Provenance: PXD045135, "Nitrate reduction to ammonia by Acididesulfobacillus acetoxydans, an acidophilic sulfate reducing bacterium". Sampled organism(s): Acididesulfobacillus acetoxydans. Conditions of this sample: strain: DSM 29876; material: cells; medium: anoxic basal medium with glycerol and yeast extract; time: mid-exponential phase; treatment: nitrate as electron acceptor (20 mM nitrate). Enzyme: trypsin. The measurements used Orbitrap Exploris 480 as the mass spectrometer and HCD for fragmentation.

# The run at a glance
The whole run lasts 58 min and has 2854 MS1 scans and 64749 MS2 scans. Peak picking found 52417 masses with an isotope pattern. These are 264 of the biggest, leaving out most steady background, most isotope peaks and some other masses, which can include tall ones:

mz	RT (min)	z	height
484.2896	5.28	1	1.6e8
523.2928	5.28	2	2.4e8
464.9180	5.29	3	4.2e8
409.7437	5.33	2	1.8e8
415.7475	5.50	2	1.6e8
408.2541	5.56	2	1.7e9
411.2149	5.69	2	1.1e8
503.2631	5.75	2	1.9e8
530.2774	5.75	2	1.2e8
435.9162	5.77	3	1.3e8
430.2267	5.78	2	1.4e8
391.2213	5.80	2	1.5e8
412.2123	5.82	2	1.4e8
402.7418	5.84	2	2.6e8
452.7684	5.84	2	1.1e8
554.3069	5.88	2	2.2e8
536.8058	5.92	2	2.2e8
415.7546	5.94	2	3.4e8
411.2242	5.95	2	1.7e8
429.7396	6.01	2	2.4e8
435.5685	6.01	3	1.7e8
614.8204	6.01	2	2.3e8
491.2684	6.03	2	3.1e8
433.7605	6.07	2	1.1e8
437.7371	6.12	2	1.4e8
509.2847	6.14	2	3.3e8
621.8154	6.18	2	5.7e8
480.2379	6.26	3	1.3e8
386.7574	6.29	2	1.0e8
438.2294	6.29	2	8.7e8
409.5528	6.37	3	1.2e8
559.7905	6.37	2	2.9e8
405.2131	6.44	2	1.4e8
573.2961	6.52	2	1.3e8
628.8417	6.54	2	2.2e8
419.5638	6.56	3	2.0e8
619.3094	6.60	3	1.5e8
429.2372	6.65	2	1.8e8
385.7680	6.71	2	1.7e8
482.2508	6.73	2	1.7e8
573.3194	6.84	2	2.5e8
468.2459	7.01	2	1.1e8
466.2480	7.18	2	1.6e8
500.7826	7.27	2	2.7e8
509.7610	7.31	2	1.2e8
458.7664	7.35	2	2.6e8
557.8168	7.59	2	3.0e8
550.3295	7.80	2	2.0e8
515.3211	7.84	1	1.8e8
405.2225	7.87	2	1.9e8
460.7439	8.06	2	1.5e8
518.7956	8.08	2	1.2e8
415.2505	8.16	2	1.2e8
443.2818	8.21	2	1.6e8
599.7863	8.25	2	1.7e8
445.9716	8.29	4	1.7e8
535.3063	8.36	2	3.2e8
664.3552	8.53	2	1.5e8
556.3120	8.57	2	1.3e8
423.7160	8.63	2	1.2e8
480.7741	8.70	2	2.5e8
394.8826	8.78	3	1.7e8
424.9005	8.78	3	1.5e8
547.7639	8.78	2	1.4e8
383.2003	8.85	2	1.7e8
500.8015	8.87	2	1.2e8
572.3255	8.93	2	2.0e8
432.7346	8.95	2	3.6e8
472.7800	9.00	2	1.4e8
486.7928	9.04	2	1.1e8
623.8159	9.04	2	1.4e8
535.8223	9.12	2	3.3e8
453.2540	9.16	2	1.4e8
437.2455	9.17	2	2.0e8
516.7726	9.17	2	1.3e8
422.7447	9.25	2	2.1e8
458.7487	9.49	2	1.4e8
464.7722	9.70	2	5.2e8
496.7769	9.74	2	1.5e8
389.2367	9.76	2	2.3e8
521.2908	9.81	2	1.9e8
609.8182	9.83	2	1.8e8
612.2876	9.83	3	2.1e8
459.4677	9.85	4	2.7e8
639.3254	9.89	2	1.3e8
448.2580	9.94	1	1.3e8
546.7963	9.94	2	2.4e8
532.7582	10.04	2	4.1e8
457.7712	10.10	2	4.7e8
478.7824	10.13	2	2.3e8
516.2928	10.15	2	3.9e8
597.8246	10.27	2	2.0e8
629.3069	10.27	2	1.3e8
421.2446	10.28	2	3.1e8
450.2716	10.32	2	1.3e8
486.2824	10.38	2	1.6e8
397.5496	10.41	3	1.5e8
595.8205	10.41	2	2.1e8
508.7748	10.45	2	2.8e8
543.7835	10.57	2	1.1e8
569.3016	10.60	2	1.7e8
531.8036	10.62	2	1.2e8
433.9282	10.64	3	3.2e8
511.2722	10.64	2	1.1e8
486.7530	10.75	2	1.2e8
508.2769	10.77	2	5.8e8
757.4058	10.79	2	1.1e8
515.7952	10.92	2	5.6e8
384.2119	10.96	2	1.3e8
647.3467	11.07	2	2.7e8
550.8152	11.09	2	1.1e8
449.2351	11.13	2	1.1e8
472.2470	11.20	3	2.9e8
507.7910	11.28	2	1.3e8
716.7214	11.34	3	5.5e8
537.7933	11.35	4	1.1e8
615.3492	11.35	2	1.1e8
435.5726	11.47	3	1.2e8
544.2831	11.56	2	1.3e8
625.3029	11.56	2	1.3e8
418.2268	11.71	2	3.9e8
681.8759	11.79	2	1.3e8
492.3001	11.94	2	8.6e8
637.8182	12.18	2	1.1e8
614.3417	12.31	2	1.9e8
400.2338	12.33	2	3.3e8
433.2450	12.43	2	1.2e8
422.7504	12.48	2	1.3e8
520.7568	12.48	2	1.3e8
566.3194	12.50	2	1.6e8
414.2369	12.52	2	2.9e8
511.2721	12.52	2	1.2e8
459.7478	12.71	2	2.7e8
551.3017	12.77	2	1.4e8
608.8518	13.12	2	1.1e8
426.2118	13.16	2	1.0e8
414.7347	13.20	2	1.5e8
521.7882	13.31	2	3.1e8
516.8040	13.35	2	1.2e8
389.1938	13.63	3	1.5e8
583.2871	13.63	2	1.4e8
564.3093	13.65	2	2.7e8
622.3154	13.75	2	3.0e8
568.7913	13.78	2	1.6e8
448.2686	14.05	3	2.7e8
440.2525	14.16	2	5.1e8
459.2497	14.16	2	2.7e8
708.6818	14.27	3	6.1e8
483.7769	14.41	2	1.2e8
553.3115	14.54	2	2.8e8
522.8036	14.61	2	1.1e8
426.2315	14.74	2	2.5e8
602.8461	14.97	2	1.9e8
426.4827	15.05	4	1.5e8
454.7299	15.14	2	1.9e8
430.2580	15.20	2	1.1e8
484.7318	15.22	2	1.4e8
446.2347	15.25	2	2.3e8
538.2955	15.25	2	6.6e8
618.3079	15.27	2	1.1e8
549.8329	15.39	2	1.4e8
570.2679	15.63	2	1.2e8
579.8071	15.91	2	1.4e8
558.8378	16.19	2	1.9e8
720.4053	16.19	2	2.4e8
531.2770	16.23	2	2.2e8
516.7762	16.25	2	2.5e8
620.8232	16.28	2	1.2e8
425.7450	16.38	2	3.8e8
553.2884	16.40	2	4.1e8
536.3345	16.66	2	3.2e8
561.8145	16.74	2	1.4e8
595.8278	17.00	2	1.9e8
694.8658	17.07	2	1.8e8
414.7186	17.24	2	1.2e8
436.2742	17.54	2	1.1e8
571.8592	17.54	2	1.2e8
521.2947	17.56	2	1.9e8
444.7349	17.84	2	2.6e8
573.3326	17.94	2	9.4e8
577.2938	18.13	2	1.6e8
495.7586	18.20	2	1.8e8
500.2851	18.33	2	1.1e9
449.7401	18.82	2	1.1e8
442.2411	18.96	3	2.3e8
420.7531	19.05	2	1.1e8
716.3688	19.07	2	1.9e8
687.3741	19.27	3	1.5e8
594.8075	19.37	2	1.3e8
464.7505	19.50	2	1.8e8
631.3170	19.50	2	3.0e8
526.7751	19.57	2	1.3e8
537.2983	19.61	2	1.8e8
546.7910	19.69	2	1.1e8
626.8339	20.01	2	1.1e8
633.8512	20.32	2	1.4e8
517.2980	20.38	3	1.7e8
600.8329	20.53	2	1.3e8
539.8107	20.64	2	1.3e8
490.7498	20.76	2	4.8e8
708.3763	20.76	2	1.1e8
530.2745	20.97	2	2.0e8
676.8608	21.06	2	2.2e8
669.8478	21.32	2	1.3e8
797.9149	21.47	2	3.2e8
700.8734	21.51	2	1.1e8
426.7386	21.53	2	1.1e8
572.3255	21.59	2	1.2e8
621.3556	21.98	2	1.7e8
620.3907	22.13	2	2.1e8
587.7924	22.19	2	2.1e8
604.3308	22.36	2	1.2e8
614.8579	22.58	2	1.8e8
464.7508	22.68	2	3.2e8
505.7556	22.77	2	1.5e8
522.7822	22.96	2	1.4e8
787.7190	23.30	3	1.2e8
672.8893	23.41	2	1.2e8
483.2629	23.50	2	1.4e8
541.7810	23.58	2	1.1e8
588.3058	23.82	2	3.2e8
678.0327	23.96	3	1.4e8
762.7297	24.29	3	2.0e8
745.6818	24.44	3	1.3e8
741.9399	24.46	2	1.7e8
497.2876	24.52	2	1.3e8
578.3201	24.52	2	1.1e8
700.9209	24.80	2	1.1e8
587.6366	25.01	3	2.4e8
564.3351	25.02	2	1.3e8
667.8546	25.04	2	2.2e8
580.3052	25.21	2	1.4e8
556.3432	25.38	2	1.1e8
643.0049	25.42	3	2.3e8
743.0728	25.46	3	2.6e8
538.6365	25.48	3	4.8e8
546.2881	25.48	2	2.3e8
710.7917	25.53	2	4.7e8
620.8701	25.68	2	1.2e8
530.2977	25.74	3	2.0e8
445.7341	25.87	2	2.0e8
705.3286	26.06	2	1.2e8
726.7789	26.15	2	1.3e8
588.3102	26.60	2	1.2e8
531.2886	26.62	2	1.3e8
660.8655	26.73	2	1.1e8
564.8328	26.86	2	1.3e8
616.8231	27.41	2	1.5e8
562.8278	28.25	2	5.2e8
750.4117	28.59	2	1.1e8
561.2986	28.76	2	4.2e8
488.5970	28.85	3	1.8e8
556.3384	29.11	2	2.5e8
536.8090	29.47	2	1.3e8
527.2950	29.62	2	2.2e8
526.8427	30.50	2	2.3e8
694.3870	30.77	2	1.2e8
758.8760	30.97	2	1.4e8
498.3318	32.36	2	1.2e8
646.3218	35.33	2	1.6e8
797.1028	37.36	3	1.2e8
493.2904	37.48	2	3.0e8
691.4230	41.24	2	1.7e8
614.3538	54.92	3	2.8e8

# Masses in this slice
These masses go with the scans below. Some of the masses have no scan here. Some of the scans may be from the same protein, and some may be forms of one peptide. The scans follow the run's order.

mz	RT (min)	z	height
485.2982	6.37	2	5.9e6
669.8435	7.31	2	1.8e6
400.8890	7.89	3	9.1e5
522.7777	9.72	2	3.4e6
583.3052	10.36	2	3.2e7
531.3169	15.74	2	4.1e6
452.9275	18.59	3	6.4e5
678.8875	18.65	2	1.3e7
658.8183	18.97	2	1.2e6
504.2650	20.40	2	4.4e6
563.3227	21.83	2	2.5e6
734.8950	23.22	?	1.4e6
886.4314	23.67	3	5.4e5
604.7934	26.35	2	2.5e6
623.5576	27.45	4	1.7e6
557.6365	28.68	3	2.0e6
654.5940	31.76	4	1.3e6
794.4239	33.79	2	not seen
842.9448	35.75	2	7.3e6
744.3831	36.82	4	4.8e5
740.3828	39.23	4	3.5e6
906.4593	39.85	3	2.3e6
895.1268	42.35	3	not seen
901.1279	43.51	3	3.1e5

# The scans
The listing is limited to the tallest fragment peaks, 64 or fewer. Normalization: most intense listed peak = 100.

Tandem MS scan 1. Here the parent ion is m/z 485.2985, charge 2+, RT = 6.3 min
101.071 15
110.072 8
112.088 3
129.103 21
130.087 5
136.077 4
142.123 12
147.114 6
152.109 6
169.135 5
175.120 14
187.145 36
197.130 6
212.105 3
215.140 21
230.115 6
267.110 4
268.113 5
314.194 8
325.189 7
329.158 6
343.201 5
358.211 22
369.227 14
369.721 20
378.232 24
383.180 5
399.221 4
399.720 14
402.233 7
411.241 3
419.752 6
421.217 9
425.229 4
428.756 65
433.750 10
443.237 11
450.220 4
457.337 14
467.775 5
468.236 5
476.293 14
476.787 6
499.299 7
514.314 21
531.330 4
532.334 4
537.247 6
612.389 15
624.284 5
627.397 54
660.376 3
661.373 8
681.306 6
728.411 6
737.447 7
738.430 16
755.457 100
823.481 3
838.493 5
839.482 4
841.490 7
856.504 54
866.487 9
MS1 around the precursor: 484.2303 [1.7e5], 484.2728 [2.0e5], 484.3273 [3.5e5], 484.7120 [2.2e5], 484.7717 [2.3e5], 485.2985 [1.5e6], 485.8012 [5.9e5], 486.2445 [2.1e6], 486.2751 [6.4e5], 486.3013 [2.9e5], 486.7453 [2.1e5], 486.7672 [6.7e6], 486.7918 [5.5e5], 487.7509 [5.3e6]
Peptide call: LTQLRPGGK
How sure: secure
Labelled peaks:
147.114,y1
358.211,y4
514.314,y5
627.397,y6
755.457,y7
378.232,y7 2+
856.504,y8
428.756,y8 2+
215.140,b2
343.201,b3
612.389,b5
823.481,b8
129.103,y1-H2O
130.087,y1-NH3
738.430,y7-NH3
369.721,y7-NH3 2+
838.493,y8-H2O
839.482,y8-NH3
419.752,y8-H2O 2+
197.130,b2-H2O
325.189,b3-H2O
187.145,a2
476.293,p-H2O 2+
476.787,p-NH3 2+
212.105,int PGG
230.115,int TQ
499.299,int TQLR
101.071,Imm-Q
112.088,Imm-R-NH3

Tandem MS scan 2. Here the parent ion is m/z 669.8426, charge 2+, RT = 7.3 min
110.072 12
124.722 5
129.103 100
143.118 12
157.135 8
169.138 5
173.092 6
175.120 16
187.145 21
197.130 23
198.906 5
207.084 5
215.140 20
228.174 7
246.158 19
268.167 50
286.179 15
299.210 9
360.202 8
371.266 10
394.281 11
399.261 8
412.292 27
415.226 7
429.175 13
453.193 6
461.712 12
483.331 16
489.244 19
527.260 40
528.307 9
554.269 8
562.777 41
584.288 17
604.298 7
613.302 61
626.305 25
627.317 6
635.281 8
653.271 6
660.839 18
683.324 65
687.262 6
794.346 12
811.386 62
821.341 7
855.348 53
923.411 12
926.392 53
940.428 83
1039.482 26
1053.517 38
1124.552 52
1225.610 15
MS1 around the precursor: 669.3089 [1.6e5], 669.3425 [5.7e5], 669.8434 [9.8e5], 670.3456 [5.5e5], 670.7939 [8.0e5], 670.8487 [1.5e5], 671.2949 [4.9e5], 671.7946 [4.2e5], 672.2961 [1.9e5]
Peptide call: ITALEQGHENAR
How sure: secure
Labelled peaks:
175.120,y1
246.158,y2
360.202,y3
489.244,y4
626.305,y5
683.324,y6
811.386,y7
940.428,y8
1053.517,y9
527.260,y9 2+
1124.552,y10
562.777,y10 2+
1225.610,y11
613.302,y11 2+
215.140,b2
286.179,b3
399.261,b4
528.307,b5
923.411,y8-NH3
461.712,y8-H2O 2+
554.269,y10-NH3 2+
604.298,y11-H2O 2+
197.130,b2-H2O
268.167,b3-H2O
187.145,a2
371.266,a4
660.839,p-H2O 2+
173.092,int TA
110.072,Imm-H
Probably mixed in: AVKIAPAEEHGES (2+, m/z 669.34): b3 299.210, b4 412.292, y4 429.175, b5 483.331, y6 687.262, y9 926.392, y10 1039.482

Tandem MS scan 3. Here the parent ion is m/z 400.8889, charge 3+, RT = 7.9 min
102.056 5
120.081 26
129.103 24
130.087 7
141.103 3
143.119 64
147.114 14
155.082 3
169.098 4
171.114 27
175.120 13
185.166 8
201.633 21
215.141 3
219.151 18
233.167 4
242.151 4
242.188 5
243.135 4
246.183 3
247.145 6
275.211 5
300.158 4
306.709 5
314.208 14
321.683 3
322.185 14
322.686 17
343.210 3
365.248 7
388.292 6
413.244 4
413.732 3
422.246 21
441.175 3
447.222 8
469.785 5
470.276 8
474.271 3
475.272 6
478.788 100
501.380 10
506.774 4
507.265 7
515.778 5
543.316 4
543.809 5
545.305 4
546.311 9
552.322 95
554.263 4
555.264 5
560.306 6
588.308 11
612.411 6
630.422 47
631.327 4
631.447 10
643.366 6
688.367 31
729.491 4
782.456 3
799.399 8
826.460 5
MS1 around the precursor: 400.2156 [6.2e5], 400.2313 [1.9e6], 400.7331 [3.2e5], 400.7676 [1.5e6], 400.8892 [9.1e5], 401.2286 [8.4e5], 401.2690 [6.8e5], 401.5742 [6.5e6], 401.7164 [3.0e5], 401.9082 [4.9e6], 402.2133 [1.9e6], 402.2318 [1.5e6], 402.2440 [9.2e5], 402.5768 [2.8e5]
Peptide call: GLEIDRDARR
How sure: probable
Labelled peaks:
175.120,y1
201.633,y3 2+
515.778,y8 2+
171.114,b2
300.158,b3
413.244,b4
799.399,b7
506.774,y8-H2O 2+
507.265,y8-NH3 2+
143.119,a2
102.056,Imm-E
Probably mixed in: LGALANDK (2+, m/z 401.23): y1 147.114, b3 242.151, y4 447.222, y5 560.306, y7 688.367

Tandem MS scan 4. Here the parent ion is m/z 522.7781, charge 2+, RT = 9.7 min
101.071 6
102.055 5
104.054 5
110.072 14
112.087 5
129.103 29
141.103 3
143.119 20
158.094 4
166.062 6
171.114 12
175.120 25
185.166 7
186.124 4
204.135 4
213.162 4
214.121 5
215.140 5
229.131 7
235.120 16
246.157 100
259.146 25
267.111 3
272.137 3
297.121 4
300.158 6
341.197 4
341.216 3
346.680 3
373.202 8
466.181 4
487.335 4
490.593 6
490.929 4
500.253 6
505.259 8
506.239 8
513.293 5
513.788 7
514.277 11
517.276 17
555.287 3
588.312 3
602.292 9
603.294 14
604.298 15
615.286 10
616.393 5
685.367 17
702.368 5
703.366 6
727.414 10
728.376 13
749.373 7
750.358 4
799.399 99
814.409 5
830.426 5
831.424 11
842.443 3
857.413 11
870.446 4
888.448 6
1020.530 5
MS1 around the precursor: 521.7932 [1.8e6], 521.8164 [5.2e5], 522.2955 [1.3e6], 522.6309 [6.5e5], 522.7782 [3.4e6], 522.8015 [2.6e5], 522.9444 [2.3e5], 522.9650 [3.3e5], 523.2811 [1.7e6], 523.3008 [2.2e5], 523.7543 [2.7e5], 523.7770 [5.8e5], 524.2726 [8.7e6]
Against scan 3, the neutral mass is about 156.10 Da lighter. Shared peaks include scan 3's b2, b3, b7 and y1.
Peptide call: GLEIDRDAR
How sure: secure
Labelled peaks:
175.120,y1
246.157,y2
259.146,y4 2+
373.202,y6 2+
171.114,b2
300.158,b3
799.399,b7
870.446,b8
158.094,y1-NH3
229.131,y2-NH3
615.286,y5-NH3
728.376,y6-NH3
857.413,y7-NH3
143.119,a2
842.443,a8
272.137,int DR
102.055,Imm-E
112.087,Imm-R-NH3

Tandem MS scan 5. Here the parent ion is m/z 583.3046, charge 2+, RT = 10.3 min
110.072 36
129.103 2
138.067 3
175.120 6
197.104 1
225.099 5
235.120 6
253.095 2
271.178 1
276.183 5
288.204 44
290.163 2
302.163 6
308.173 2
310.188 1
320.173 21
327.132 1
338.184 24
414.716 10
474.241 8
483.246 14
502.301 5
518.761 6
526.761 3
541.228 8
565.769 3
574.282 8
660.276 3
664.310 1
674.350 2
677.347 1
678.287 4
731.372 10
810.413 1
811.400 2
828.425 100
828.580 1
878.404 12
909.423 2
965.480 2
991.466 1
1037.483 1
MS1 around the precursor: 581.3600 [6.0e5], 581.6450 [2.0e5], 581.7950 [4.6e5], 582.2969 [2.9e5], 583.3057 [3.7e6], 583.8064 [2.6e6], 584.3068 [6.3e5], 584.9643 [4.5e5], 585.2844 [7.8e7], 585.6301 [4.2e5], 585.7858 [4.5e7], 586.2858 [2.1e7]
Peptide call: LSHPGGDVDLR
How sure: secure
Labelled peaks:
175.120,y1
288.204,y2
502.301,y4
674.350,y6
731.372,y7
828.425,y8
414.716,y8 2+
965.480,y9
483.246,y9 2+
526.761,y10 2+
338.184,b3
664.310,b7
878.404,b9
271.178,y2-NH3
810.413,y8-H2O
811.400,y8-NH3
320.173,b3-H2O
310.188,a3
197.104,int SH-CO
225.099,int SH
235.120,int HP
327.132,int PGGD
541.228,int PGGDVD
110.072,Imm-H

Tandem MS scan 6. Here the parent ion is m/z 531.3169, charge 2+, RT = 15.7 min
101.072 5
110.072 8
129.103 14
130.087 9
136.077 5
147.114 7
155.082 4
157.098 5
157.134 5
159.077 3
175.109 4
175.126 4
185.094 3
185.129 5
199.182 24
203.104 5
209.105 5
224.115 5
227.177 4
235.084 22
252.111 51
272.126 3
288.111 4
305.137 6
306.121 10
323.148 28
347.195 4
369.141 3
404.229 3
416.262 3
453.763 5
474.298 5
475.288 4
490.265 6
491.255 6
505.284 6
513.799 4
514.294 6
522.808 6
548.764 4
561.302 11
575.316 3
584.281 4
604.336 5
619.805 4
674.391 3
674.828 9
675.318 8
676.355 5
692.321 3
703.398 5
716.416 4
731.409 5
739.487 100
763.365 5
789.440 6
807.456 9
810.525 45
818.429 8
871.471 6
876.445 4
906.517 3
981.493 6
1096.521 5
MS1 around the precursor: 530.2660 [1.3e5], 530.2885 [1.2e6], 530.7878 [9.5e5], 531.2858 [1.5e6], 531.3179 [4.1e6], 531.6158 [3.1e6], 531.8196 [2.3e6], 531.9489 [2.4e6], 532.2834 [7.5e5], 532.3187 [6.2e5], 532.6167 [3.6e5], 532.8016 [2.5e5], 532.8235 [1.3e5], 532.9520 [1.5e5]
Peptide call: NHAPLIAGLR
How sure: probable
Labelled peaks:
416.262,y4
739.487,y7
810.525,y8
474.298,y9 2+
252.111,b2
323.148,b3
235.084,b2-NH3
305.137,b3-H2O
306.121,b3-NH3
224.115,a2
522.808,p-NH3 2+
157.134,int IA-CO
185.129,int IA
199.182,int LI-CO
209.105,int HA
227.177,int LI
110.072,Imm-H
Probably mixed in: TTTTANLGTGLASAGQK (3+, m/z 531.29): y1 147.114, b2 203.104, y5 490.265, y6 561.302, y7 674.391, y8 731.409

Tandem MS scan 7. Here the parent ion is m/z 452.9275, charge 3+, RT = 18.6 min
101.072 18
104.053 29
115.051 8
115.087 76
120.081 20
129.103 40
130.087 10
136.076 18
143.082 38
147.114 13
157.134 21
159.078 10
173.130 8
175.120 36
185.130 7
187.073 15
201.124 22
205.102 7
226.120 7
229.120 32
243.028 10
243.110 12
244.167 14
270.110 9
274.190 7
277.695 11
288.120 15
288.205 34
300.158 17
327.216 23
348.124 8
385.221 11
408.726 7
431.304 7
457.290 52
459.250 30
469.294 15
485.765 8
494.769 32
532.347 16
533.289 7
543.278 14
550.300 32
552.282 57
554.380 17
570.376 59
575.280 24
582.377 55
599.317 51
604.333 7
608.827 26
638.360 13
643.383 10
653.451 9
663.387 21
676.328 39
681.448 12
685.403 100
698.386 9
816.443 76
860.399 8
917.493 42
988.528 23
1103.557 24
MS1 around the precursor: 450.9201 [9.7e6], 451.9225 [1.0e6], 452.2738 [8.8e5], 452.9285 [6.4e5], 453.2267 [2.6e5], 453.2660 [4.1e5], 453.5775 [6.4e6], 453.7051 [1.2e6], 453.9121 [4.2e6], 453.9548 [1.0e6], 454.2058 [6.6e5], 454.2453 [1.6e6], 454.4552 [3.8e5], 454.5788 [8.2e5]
Peptide call: GRVVGLVTDGDLR
How sure: probable
Labelled peaks:
175.120,y1
288.205,y2
575.280,y5
676.328,y6
469.294,b5
582.377,b6
681.448,b7
385.221,y3-H2O
554.380,a6
653.451,a7
Probably mixed in: AALDATMDLGRPK (3+, m/z 453.58): b2 143.082, y1 147.114, y2 244.167, y4 457.290, b6 543.278, y5 570.376, y6 685.403, y7 816.443, y8 917.493, y9 988.528, y10 1103.557

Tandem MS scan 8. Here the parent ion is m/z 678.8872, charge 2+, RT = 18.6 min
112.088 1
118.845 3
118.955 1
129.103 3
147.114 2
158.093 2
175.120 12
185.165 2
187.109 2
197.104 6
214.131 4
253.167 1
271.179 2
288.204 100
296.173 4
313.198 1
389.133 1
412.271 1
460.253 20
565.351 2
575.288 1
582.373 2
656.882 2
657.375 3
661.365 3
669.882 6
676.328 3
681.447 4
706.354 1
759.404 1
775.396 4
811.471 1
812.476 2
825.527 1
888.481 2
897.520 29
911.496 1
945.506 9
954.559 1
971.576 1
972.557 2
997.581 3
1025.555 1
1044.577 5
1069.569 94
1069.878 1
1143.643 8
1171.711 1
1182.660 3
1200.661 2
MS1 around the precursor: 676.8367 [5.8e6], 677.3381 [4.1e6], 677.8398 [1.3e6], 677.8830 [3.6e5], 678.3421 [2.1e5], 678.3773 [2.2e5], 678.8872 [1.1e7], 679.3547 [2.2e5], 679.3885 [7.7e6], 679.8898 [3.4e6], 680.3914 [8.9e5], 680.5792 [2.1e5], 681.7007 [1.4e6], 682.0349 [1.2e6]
Same neutral mass as scan 7, at another charge and at about the same time. The peaks in common include scan 7's b6, b7, y1, y2, y5 and y6.
Peptide call: GRVVGLVTDGDLR
How sure: secure
Labelled peaks:
175.120,y1
288.204,y2
460.253,y4
575.288,y5
676.328,y6
775.396,y7
888.481,y8
945.506,y9
1044.577,y10
1143.643,y11
214.131,b2
313.198,b3
412.271,b4
582.373,b6
681.447,b7
897.520,b9
1069.569,b11
1182.660,b12
158.093,y1-NH3
271.179,y2-NH3
197.104,b2-NH3
296.173,b3-NH3
565.351,b6-NH3
669.882,p-H2O 2+
389.133,int TDGD
112.088,Imm-R-NH3

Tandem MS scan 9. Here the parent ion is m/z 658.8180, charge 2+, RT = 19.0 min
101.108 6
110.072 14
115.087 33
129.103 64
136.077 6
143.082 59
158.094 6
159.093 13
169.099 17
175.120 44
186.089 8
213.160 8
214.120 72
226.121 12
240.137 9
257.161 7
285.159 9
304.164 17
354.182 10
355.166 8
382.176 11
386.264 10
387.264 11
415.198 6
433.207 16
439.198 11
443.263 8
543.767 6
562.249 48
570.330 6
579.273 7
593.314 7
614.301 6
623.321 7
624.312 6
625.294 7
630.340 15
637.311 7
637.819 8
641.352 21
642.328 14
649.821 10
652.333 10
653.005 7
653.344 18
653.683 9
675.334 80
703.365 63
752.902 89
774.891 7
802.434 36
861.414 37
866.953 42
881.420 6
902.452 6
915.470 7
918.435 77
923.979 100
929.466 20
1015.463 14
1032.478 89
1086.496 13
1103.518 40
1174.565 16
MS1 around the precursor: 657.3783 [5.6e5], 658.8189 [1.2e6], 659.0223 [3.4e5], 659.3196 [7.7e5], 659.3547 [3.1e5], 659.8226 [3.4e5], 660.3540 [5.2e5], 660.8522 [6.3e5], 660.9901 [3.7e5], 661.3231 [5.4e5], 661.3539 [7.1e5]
Peptide call: AAAANGWIEEER
How sure: secure
Labelled peaks:
175.120,y1
304.164,y2
433.207,y3
562.249,y4
675.334,y5
861.414,y6
918.435,y7
1032.478,y8
1103.518,y9
1174.565,y10
143.082,b2
214.120,b3
285.159,b4
158.094,y1-NH3
415.198,y3-H2O
1015.463,y8-NH3
1086.496,y9-NH3
579.273,y10-NH3 2+
614.301,y11-H2O 2+
382.176,b5-NH3
439.198,b6-NH3
115.087,a2
257.161,a4
186.089,int AN
159.093,Imm-W

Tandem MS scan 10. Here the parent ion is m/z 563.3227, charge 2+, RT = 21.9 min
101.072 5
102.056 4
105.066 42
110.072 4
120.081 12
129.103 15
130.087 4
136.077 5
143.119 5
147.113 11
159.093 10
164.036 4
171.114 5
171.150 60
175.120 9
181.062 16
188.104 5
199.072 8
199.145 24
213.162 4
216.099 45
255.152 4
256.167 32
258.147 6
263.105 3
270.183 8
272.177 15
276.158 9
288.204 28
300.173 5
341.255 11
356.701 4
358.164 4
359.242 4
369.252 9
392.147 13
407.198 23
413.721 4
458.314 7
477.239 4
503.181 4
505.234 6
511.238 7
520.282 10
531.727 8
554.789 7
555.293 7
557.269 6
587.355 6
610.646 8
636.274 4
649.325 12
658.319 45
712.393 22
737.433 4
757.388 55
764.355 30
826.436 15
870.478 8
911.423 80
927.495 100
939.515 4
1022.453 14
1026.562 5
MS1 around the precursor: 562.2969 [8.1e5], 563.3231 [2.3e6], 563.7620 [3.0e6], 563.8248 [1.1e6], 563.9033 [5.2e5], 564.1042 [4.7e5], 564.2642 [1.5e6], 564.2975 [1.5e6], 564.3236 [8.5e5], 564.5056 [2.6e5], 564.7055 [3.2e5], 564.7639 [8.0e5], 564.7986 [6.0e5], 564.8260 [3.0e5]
Peptide call: VVGLVTD[Dehydrated]GDLR
How sure: uncertain
Next best: VVGLVTDGD[Dehydrated]LR [uncertain]
These differ only in where the modification sits.
Labelled peaks (best match):
175.120,y1
288.204,y2
557.269,y5
658.319,y6
757.388,y7
870.478,y8
927.495,y9
1026.562,y10
199.145,b2
256.167,b3
369.252,b4
171.150,a2
341.255,a4
270.183,int VGL

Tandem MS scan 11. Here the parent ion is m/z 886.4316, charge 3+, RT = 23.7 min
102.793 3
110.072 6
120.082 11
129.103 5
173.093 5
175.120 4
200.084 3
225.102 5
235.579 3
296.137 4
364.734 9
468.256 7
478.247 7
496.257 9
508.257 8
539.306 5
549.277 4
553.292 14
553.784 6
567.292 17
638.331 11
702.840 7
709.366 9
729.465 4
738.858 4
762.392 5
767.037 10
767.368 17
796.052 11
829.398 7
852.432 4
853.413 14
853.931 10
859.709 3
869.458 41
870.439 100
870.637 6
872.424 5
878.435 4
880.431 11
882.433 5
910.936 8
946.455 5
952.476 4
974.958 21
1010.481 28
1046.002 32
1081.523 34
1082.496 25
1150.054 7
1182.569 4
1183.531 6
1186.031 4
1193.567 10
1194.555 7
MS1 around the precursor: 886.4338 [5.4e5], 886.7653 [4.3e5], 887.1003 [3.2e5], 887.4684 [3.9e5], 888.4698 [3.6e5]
Peptide call: TAVSHAAAGADMVAPSDMMDGRVGAIR
How sure: secure
Labelled peaks:
175.120,y1
364.734,y7 2+
553.292,y10 2+
702.840,y13 2+
853.413,y16 2+
910.936,y17 2+
946.455,y18 2+
974.958,y19 2+
1010.481,y20 2+
1046.002,y21 2+
1081.523,y22 2+
1150.054,y23 2+
1193.567,y24 2+
796.052,y24 3+
173.093,b2
496.257,b5
567.292,b6
638.331,b7
709.366,b8
1182.569,b13
478.247,b5-H2O
549.277,b6-H2O
880.431,p-H2O 3+
225.102,int SH
296.137,int SHA
110.072,Imm-H

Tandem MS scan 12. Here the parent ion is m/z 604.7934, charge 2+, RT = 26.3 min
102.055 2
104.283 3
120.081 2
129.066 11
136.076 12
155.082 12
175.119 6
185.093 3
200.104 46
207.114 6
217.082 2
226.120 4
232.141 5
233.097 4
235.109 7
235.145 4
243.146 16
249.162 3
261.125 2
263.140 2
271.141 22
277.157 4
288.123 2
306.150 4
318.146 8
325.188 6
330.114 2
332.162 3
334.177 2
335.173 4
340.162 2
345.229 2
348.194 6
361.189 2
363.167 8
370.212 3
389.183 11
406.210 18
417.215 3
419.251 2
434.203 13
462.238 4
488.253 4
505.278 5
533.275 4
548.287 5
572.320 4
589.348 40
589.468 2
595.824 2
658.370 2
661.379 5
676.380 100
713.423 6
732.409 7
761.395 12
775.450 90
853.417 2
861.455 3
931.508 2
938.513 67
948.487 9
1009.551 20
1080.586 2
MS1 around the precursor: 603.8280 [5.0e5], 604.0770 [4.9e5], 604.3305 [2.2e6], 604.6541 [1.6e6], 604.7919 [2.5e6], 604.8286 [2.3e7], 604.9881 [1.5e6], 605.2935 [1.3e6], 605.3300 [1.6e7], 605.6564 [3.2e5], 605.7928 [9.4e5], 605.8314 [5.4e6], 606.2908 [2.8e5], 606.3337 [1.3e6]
Peptide call: EMSEALEIMR
How sure: probable
Labelled peaks:
175.119,y1
419.251,y3
548.287,y4
661.379,y5
732.409,y6
861.455,y7
948.487,y8
330.114,b3-H2O
102.055,a1
233.097,a2
Probably mixed in: AGAAYVSPFLGR (2+, m/z 604.83): b2 129.066, b3 200.104, y2 232.141, b4 271.141, y3 345.229, b5 434.203, b6 533.275, y5 589.348, y6 676.380, y7 775.450, y8 938.513, y9 1009.551, y10 1080.586

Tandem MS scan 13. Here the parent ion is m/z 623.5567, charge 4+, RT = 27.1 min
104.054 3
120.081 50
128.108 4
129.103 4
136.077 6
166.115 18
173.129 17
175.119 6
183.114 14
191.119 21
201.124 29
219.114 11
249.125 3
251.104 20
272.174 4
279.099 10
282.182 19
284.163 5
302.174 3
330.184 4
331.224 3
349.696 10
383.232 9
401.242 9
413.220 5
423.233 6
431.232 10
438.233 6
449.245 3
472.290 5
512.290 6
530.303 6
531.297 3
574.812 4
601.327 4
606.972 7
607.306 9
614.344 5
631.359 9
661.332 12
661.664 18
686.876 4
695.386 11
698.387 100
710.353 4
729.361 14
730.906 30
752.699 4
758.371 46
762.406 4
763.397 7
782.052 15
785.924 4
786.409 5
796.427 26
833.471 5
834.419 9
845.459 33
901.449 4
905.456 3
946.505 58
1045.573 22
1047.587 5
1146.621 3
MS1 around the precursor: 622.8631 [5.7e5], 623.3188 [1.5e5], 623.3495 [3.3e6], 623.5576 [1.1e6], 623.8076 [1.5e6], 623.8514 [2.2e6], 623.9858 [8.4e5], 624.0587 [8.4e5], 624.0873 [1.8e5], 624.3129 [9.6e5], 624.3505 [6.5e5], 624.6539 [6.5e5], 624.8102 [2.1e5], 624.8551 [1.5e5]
Peptide call: FASGFYGPFREAAGSAPQFGDRR
How sure: probable
Labelled peaks:
175.119,y1
331.224,y2
166.115,y2 2+
438.233,y7 2+
946.505,y8
606.972,y17 3+
661.332,y18 3+
710.353,y19 3+
729.361,y20 3+
758.371,y21 3+
782.052,y22 3+
219.114,b2
901.449,y17-NH3 2+
191.119,a2
120.081,Imm-F
136.077,Imm-Y
607.306,y17 3+ isotope
661.664,y18 3+ isotope
Probably mixed in: VTVTFPESLPR (2+, m/z 623.35): b2 201.124, y2 272.174, b4 401.242, y4 472.290, y6 698.387, y7 845.459, y9 1045.573, y10 1146.621

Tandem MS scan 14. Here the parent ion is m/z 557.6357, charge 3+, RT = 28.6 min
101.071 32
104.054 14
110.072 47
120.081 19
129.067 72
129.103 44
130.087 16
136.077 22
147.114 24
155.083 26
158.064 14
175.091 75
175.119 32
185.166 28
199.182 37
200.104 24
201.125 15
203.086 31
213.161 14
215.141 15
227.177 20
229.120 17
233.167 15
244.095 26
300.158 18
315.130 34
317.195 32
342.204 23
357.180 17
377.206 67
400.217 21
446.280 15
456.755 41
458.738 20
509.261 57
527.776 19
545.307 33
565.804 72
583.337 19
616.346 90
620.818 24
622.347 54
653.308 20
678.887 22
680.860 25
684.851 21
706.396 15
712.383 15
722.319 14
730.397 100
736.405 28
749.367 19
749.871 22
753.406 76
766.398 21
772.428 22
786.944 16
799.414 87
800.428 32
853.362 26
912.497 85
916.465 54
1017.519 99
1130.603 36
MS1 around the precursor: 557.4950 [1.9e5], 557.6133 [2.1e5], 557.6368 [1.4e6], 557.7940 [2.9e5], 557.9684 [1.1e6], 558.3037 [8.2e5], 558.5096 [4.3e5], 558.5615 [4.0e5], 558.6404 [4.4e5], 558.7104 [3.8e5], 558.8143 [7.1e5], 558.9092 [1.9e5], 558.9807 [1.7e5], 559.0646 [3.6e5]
Peptide call: AGADLLITYHALDAAR
How sure: secure
Labelled peaks:
175.119,y1
317.195,y3
545.307,y5
616.346,y6
753.406,y7
377.206,y7 2+
916.465,y8
458.738,y8 2+
1017.519,y9
509.261,y9 2+
1130.603,y10
565.804,y10 2+
622.347,y11 2+
678.887,y12 2+
736.405,y13 2+
800.428,y15 2+
129.067,b2
200.104,b3
315.130,b4
101.071,a2
199.182,int LL-CO
201.125,int DL-CO
215.141,int IT
227.177,int LL
229.120,int DL
244.095,int GAD
300.158,int ADL
342.204,int DLL
357.180,int GADL
110.072,Imm-H
136.077,Imm-Y

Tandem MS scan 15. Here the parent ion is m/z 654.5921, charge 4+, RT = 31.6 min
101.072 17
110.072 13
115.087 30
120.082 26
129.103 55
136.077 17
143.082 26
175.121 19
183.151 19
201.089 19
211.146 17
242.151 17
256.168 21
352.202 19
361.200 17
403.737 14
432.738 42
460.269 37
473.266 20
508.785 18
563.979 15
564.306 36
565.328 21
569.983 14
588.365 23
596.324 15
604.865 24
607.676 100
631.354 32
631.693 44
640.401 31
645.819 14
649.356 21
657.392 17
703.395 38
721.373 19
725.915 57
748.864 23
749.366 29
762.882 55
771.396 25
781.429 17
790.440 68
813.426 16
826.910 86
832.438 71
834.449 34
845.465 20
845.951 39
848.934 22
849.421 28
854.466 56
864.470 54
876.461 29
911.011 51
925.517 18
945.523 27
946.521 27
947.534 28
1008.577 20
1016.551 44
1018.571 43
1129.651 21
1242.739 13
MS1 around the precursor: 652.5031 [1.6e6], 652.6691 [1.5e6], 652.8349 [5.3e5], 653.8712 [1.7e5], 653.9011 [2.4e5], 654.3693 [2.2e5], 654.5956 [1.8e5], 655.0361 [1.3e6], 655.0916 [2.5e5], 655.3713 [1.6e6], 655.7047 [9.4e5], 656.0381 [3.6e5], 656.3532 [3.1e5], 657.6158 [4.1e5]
Peptide call: VGAIREALDEHGFEQVPIMAYAAK
How sure: uncertain
Labelled peaks:
864.470,y8
432.738,y8 2+
925.517,b9
762.882,b14 2+
826.910,b15 2+
946.521,y9-NH3
129.103,a2
242.151,int GAI
101.072,Imm-Q
110.072,Imm-H
120.082,Imm-F
136.077,Imm-Y
Probably mixed in: AALQEHALLALEDKVWR (3+, m/z 655.04): b2 143.082, y1 175.121, b3 256.168, y2 361.200, y3 460.269, y4 588.365, y5 703.395, y6 832.438, b8 834.449, y7 945.523, b9 947.534, b10 1018.571

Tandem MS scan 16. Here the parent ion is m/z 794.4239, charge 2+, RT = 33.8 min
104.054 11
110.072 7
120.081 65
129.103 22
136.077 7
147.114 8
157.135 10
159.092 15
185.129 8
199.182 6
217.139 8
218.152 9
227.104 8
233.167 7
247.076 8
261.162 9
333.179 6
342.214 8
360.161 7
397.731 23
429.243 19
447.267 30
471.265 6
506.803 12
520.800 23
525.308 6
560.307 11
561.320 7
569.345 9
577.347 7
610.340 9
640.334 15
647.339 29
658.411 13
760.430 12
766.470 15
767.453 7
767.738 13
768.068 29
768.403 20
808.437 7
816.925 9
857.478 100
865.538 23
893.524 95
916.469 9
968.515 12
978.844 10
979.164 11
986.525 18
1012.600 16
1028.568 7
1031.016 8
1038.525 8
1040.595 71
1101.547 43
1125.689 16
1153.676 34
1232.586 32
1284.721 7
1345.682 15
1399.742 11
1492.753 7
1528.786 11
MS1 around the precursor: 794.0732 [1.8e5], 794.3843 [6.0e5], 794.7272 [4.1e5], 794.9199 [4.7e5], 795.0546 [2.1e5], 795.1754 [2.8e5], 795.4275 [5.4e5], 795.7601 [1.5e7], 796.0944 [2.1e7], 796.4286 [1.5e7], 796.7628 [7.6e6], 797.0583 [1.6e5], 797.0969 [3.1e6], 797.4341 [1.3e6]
Peptide call: not identified

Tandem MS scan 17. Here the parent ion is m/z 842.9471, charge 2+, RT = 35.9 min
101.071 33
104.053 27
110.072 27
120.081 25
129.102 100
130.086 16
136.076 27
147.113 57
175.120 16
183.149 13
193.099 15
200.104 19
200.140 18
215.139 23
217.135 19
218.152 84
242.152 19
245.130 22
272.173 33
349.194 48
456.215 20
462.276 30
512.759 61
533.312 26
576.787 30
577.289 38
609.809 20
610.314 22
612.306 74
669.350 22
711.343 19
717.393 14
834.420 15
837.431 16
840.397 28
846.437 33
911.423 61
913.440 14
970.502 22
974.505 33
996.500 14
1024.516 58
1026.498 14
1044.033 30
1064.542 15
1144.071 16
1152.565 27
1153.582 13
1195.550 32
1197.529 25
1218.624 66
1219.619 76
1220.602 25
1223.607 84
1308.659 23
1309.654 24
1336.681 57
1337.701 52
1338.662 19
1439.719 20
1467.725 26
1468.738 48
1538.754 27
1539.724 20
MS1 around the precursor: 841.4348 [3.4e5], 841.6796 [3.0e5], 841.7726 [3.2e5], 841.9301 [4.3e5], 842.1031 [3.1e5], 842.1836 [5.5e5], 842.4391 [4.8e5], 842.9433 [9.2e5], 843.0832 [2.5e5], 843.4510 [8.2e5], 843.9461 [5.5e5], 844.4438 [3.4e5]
Peptide call: LN[Ammonia-loss]GTRADEAIQALMAK
How sure: favoured
Labelled peaks:
147.113,y1
218.152,y2
349.194,y3
462.276,y4
533.312,y5
711.343,b7
840.397,b8
911.423,b9
456.215,b9 2+
1024.516,b10
512.759,b10 2+
1152.565,b11
576.787,b11 2+
1223.607,b12
612.306,b12 2+
1336.681,b13
1467.725,b14
1538.754,b15
129.102,y1-H2O
130.086,y1-NH3
200.140,y2-H2O
193.099,b2-H2O
834.420,p-NH3 2+
200.104,int QA
217.135,int LM-CO
242.152,int IQ
245.130,int LM
101.071,Imm-Q
104.053,Imm-M
577.289,b11 2+ isotope

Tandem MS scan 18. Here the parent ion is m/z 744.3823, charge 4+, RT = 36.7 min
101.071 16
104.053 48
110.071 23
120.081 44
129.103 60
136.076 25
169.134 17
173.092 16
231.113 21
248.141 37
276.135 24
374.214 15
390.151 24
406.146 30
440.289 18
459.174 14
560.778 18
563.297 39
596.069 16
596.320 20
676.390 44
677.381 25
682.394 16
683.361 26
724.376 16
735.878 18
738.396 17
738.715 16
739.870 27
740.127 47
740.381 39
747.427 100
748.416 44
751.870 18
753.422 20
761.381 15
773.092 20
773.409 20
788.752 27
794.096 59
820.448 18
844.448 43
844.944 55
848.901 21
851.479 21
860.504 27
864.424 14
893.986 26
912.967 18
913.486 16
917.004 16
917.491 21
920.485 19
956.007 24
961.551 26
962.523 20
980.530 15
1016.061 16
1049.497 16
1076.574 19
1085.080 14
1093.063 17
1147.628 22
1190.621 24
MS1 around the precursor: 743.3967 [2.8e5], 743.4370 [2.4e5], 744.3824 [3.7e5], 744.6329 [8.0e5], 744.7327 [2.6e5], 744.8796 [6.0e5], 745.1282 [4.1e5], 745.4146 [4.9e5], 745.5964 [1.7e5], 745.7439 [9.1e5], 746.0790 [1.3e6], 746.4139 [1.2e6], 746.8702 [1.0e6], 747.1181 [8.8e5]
Peptide call: QFMSTPVIM[Oxidation]VHPNDTIADTIALMREK
How sure: favoured
Next best: QFM[Oxidation]STPVIMVHPNDTIADTIALMREK [outside chance]
These differ only in where the modification sits.
Labelled peaks (best match):
563.297,y4
676.390,y5
747.427,y6
374.214,y6 2+
860.504,y7
961.551,y8
1076.574,y9
1147.628,y10
844.448,y15 2+
912.967,y16 2+
1190.621,y21 2+
794.096,y21 3+
276.135,b2
129.103,y1-H2O
390.151,b3-NH3
848.901,b15-H2O 2+
1049.497,b19-NH3 2+
101.071,a1
248.141,a2
739.870,p-H2O 4+
740.127,p-NH3 4+
104.053,Imm-M
110.071,Imm-H
120.081,Imm-F
740.381,p-NH3 4+ isotope
844.944,y15 2+ isotope

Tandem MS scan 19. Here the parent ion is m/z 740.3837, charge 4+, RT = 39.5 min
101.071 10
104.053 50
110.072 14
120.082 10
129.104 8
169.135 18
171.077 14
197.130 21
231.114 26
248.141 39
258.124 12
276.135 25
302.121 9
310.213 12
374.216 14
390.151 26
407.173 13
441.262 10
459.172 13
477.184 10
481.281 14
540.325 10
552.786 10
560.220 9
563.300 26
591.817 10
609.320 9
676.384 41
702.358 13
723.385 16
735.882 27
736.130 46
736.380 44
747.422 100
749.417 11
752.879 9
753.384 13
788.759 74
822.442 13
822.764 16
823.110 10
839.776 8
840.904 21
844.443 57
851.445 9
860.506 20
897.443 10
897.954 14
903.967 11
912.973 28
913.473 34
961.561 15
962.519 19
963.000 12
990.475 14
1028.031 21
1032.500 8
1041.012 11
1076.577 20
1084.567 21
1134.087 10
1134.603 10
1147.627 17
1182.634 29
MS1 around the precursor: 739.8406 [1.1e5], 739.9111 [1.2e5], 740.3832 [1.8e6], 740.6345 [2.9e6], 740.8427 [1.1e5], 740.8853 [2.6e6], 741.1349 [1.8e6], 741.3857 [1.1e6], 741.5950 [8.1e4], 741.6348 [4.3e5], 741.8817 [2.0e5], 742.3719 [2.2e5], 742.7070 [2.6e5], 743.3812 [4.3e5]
Peptide call: QFMSTPVIMVHPNDTIADTIALMREK
How sure: secure
Labelled peaks:
563.300,y4
676.384,y5
747.422,y6
374.216,y6 2+
860.506,y7
961.561,y8
481.281,y8 2+
1076.577,y9
1147.627,y10
844.443,y15 2+
912.973,y16 2+
962.519,y17 2+
1028.031,y18 2+
1084.567,y19 2+
723.385,y19 3+
1134.087,y20 2+
1182.634,y21 2+
788.759,y21 3+
822.442,y22 3+
851.445,y23 3+
276.135,b2
407.173,b3
129.104,y1-H2O
903.967,y16-H2O 2+
258.124,b2-H2O
390.151,b3-NH3
477.184,b4-NH3
840.904,b15-H2O 2+
897.443,b16-H2O 2+
990.475,b18-H2O 2+
1041.012,b19-H2O 2+
101.071,a1
248.141,a2
735.882,p-H2O 4+
736.130,p-NH3 4+
169.135,int PV-CO
197.130,int PV
310.213,int PVI
540.325,int PVIMV
104.053,Imm-M
110.072,Imm-H
120.082,Imm-F
736.380,p-NH3 4+ isotope
913.473,y16 2+ isotope

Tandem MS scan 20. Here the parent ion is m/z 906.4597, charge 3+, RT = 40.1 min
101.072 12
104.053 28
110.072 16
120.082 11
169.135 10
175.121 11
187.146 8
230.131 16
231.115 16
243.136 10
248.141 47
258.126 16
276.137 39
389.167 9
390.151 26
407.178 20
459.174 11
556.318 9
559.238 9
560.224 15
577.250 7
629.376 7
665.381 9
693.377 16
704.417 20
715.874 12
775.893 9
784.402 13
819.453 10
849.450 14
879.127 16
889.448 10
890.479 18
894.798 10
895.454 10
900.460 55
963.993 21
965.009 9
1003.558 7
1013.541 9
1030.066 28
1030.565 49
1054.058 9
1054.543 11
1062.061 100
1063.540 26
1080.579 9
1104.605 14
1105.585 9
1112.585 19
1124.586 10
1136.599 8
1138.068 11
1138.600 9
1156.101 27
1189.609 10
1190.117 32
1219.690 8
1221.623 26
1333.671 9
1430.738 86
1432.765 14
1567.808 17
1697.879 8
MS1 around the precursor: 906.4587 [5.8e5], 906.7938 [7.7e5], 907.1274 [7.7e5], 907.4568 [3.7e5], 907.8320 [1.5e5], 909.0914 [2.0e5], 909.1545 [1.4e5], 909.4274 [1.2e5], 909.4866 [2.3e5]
Relative to scan 19, the neutral mass is about 241.15 Da lighter. Shared peaks include that scan's b2 and b3. Moved by the same mass, divided by the ion's charge: that scan's y19 2+ to 963.993 (y17 2+ here), y21 2+ to 1062.061 (y19 2+ here).
Peptide call: QFMSTPVIM[Oxidation]VHPNDTIADTIALMR
How sure: secure
Labelled peaks:
175.121,y1
704.417,y6
819.453,y7
890.479,y8
1003.558,y9
1104.605,y10
1333.671,y12
1430.738,y13
715.874,y13 2+
1567.808,y14
784.402,y14 2+
963.993,y17 2+
1013.541,y18 2+
1062.061,y19 2+
1112.585,y20 2+
1156.101,y21 2+
1221.623,y22 2+
276.137,b2
407.178,b3
775.893,y14-NH3 2+
1030.066,y19-CH4SO 2+
1080.579,y20-CH4SO 2+
258.126,b2-H2O
389.167,b3-H2O
390.151,b3-NH3
577.250,b5-H2O
101.072,a1
248.141,a2
900.460,p-H2O 3+
556.318,int PVIM[Oxidation]V
693.377,int PVIM[Oxidation]VH
104.053,Imm-M
110.072,Imm-H
120.082,Imm-F
1030.565,y19-CH4SO 2+ isotope

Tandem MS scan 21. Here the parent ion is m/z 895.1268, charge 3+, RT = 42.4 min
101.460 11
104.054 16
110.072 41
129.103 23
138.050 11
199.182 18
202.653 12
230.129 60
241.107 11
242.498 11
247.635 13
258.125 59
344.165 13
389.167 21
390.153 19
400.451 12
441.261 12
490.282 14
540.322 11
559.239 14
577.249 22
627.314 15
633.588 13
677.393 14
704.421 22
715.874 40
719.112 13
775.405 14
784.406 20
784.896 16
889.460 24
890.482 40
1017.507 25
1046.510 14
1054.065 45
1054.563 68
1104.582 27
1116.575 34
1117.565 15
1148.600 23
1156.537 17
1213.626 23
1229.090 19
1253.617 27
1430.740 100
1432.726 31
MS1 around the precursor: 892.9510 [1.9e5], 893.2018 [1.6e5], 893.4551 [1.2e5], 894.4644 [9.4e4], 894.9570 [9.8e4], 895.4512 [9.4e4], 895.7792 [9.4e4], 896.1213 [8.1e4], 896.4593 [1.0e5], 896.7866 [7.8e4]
Peptide call: QFMS[Dehydrated]TPVIMVHPNDTIADTIALMR
How sure: outside chance
Next best: QFMST[Dehydrated]PVIMVHPNDTIADTIALMR [outside chance]
These differ only in where the modification sits.
Labelled peaks (best match):
490.282,y4
704.421,y6
890.482,y8
1430.740,y13
715.874,y13 2+
784.406,y14 2+
1054.065,y19 2+
1104.582,y20 2+
577.249,b5
1017.507,b9
1116.575,b10
1253.617,b11
627.314,b11 2+
775.405,y14-H2O 2+
258.125,b2-H2O
389.167,b3-H2O
390.153,b3-NH3
559.239,b5-H2O
889.460,p-NH3 3+
540.322,int PVIMV
104.054,Imm-M
110.072,Imm-H
1054.563,y19 2+ isotope

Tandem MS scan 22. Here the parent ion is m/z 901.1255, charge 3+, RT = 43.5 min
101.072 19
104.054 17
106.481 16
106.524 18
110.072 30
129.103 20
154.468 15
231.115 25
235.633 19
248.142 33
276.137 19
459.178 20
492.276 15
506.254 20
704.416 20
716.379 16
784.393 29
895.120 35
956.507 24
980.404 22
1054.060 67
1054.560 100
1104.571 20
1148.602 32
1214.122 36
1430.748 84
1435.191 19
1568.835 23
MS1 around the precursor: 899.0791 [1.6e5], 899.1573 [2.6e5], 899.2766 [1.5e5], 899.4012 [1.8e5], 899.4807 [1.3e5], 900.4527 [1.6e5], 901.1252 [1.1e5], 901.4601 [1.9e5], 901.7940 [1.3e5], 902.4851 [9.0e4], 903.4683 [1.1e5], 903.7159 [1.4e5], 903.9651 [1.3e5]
Relative to scan 20, this peptide measures about 16.00 Da lighter. Shared peaks include scan 20's b2, y6, y13 and y14 2+. Shifted by that mass, divided by the ion's charge: scan 20's y19 2+ to 1054.060, y20 2+ to 1104.571.
Peptide call: QFMSTPVIMVHPNDTIADTIALMR
How sure: probable
Labelled peaks:
704.416,y6
1430.748,y13
784.393,y14 2+
1054.060,y19 2+
1104.571,y20 2+
276.137,b2
101.072,a1
248.142,a2
895.120,p-H2O 3+
104.054,Imm-M
110.072,Imm-H
1054.560,y19 2+ isotope

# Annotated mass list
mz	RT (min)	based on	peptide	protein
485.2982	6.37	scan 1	LTQLRPGGK	Yijf periplasmic ecs4873 cc1379 signal domain pm0035 (A0A8S0VY43)
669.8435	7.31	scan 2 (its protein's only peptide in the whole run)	ITALEQGHENAR	Uncharacterized protein (A0A8S0XWN1) (rests on one peptide)
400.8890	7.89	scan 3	GLEIDRDARR	Stage 0 sporulation protein A homolog (A0A8S0WEL8)
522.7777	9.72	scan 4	GLEIDRDAR	Stage 0 sporulation protein A homolog (A0A8S0WEL8)
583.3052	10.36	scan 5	LSHPGGDVDLR	atpC
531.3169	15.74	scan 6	NHAPLIAGLR	atpC
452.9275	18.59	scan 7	GRVVGLVTDGDLR	CBS domain protein (A0A8S0WVR3)
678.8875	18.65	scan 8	GRVVGLVTDGDLR	CBS domain protein (A0A8S0WVR3)
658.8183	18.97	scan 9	AAAANGWIEEER	Delta-aminolevulinic acid dehydratase (A0A8S0WGB8)
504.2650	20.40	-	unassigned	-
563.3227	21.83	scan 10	VVGLVTD[Dehydrated]GDLR (site uncertain)	CBS domain protein (A0A8S0WVR3)
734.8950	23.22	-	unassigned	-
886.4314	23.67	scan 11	TAVSHAAAGADMVAPSDMMDGRVGAIR	Delta-aminolevulinic acid dehydratase (A0A8S0WGB8)
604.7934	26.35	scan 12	EMSEALEIMR	GntR bacterial regulatory protein HTH signature (A0A8S0WGP5)
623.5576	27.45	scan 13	FASGFYGPFREAAGSAPQFGDRR	Delta-aminolevulinic acid dehydratase (A0A8S0WGB8)
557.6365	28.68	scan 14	AGADLLITYHALDAAR	Delta-aminolevulinic acid dehydratase (A0A8S0WGB8)
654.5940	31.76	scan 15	VGAIREALDEHGFEQVPIMAYAAK (uncertain)	Delta-aminolevulinic acid dehydratase (A0A8S0WGB8), if the peptide is right
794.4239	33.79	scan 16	unassigned	-
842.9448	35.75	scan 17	LN[Ammonia-loss]GTRADEAIQALMAK (uncertain)	CBS domain protein (A0A8S0WVR3), if the peptide is right
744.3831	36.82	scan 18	QFMSTPVIM[Oxidation]VHPNDTIADTIALMREK (site uncertain)	CBS domain protein (A0A8S0WVR3)
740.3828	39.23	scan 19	QFMSTPVIMVHPNDTIADTIALMREK	CBS domain protein (A0A8S0WVR3)
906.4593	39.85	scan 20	QFMSTPVIM[Oxidation]VHPNDTIADTIALMR	CBS domain protein (A0A8S0WVR3)
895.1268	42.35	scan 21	QFMS[Dehydrated]TPVIMVHPNDTIADTIALMR (only a guess)	CBS domain protein (A0A8S0WVR3), if the peptide is right
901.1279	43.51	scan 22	QFMSTPVIMVHPNDTIADTIALMR	CBS domain protein (A0A8S0WVR3)

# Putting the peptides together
- Scans 3 and 4: 2 peptides of Stage 0 sporulation protein A homolog (DEACI_0904, A0A8S0WEL8). These scans cover residues 140-149 of its 232 residues.
- Scans 5 and 6: 2 peptides of ATP synthase epsilon chain (atpC, A0A8S0Y1N7). These scans cover residues 38-47 and 105-115 of its 138 residues.
- Scans 7, 8, 10, 18, 19, 20 and 22: 4 peptides of CBS domain protein (DEACI_0430, A0A8S0WVR3). These scans cover residues 5-30 and 41-53 of its 207 residues. Scans 17 and 21 may belong here too.
- Scans 9, 11, 13 and 14: 4 peptides of Delta-aminolevulinic acid dehydratase (DEACI_2420, A0A8S0WGB8). These scans cover residues 149-175, 195-217, 281-292 and 304-319 of its 324 residues. Scan 15 may belong here too.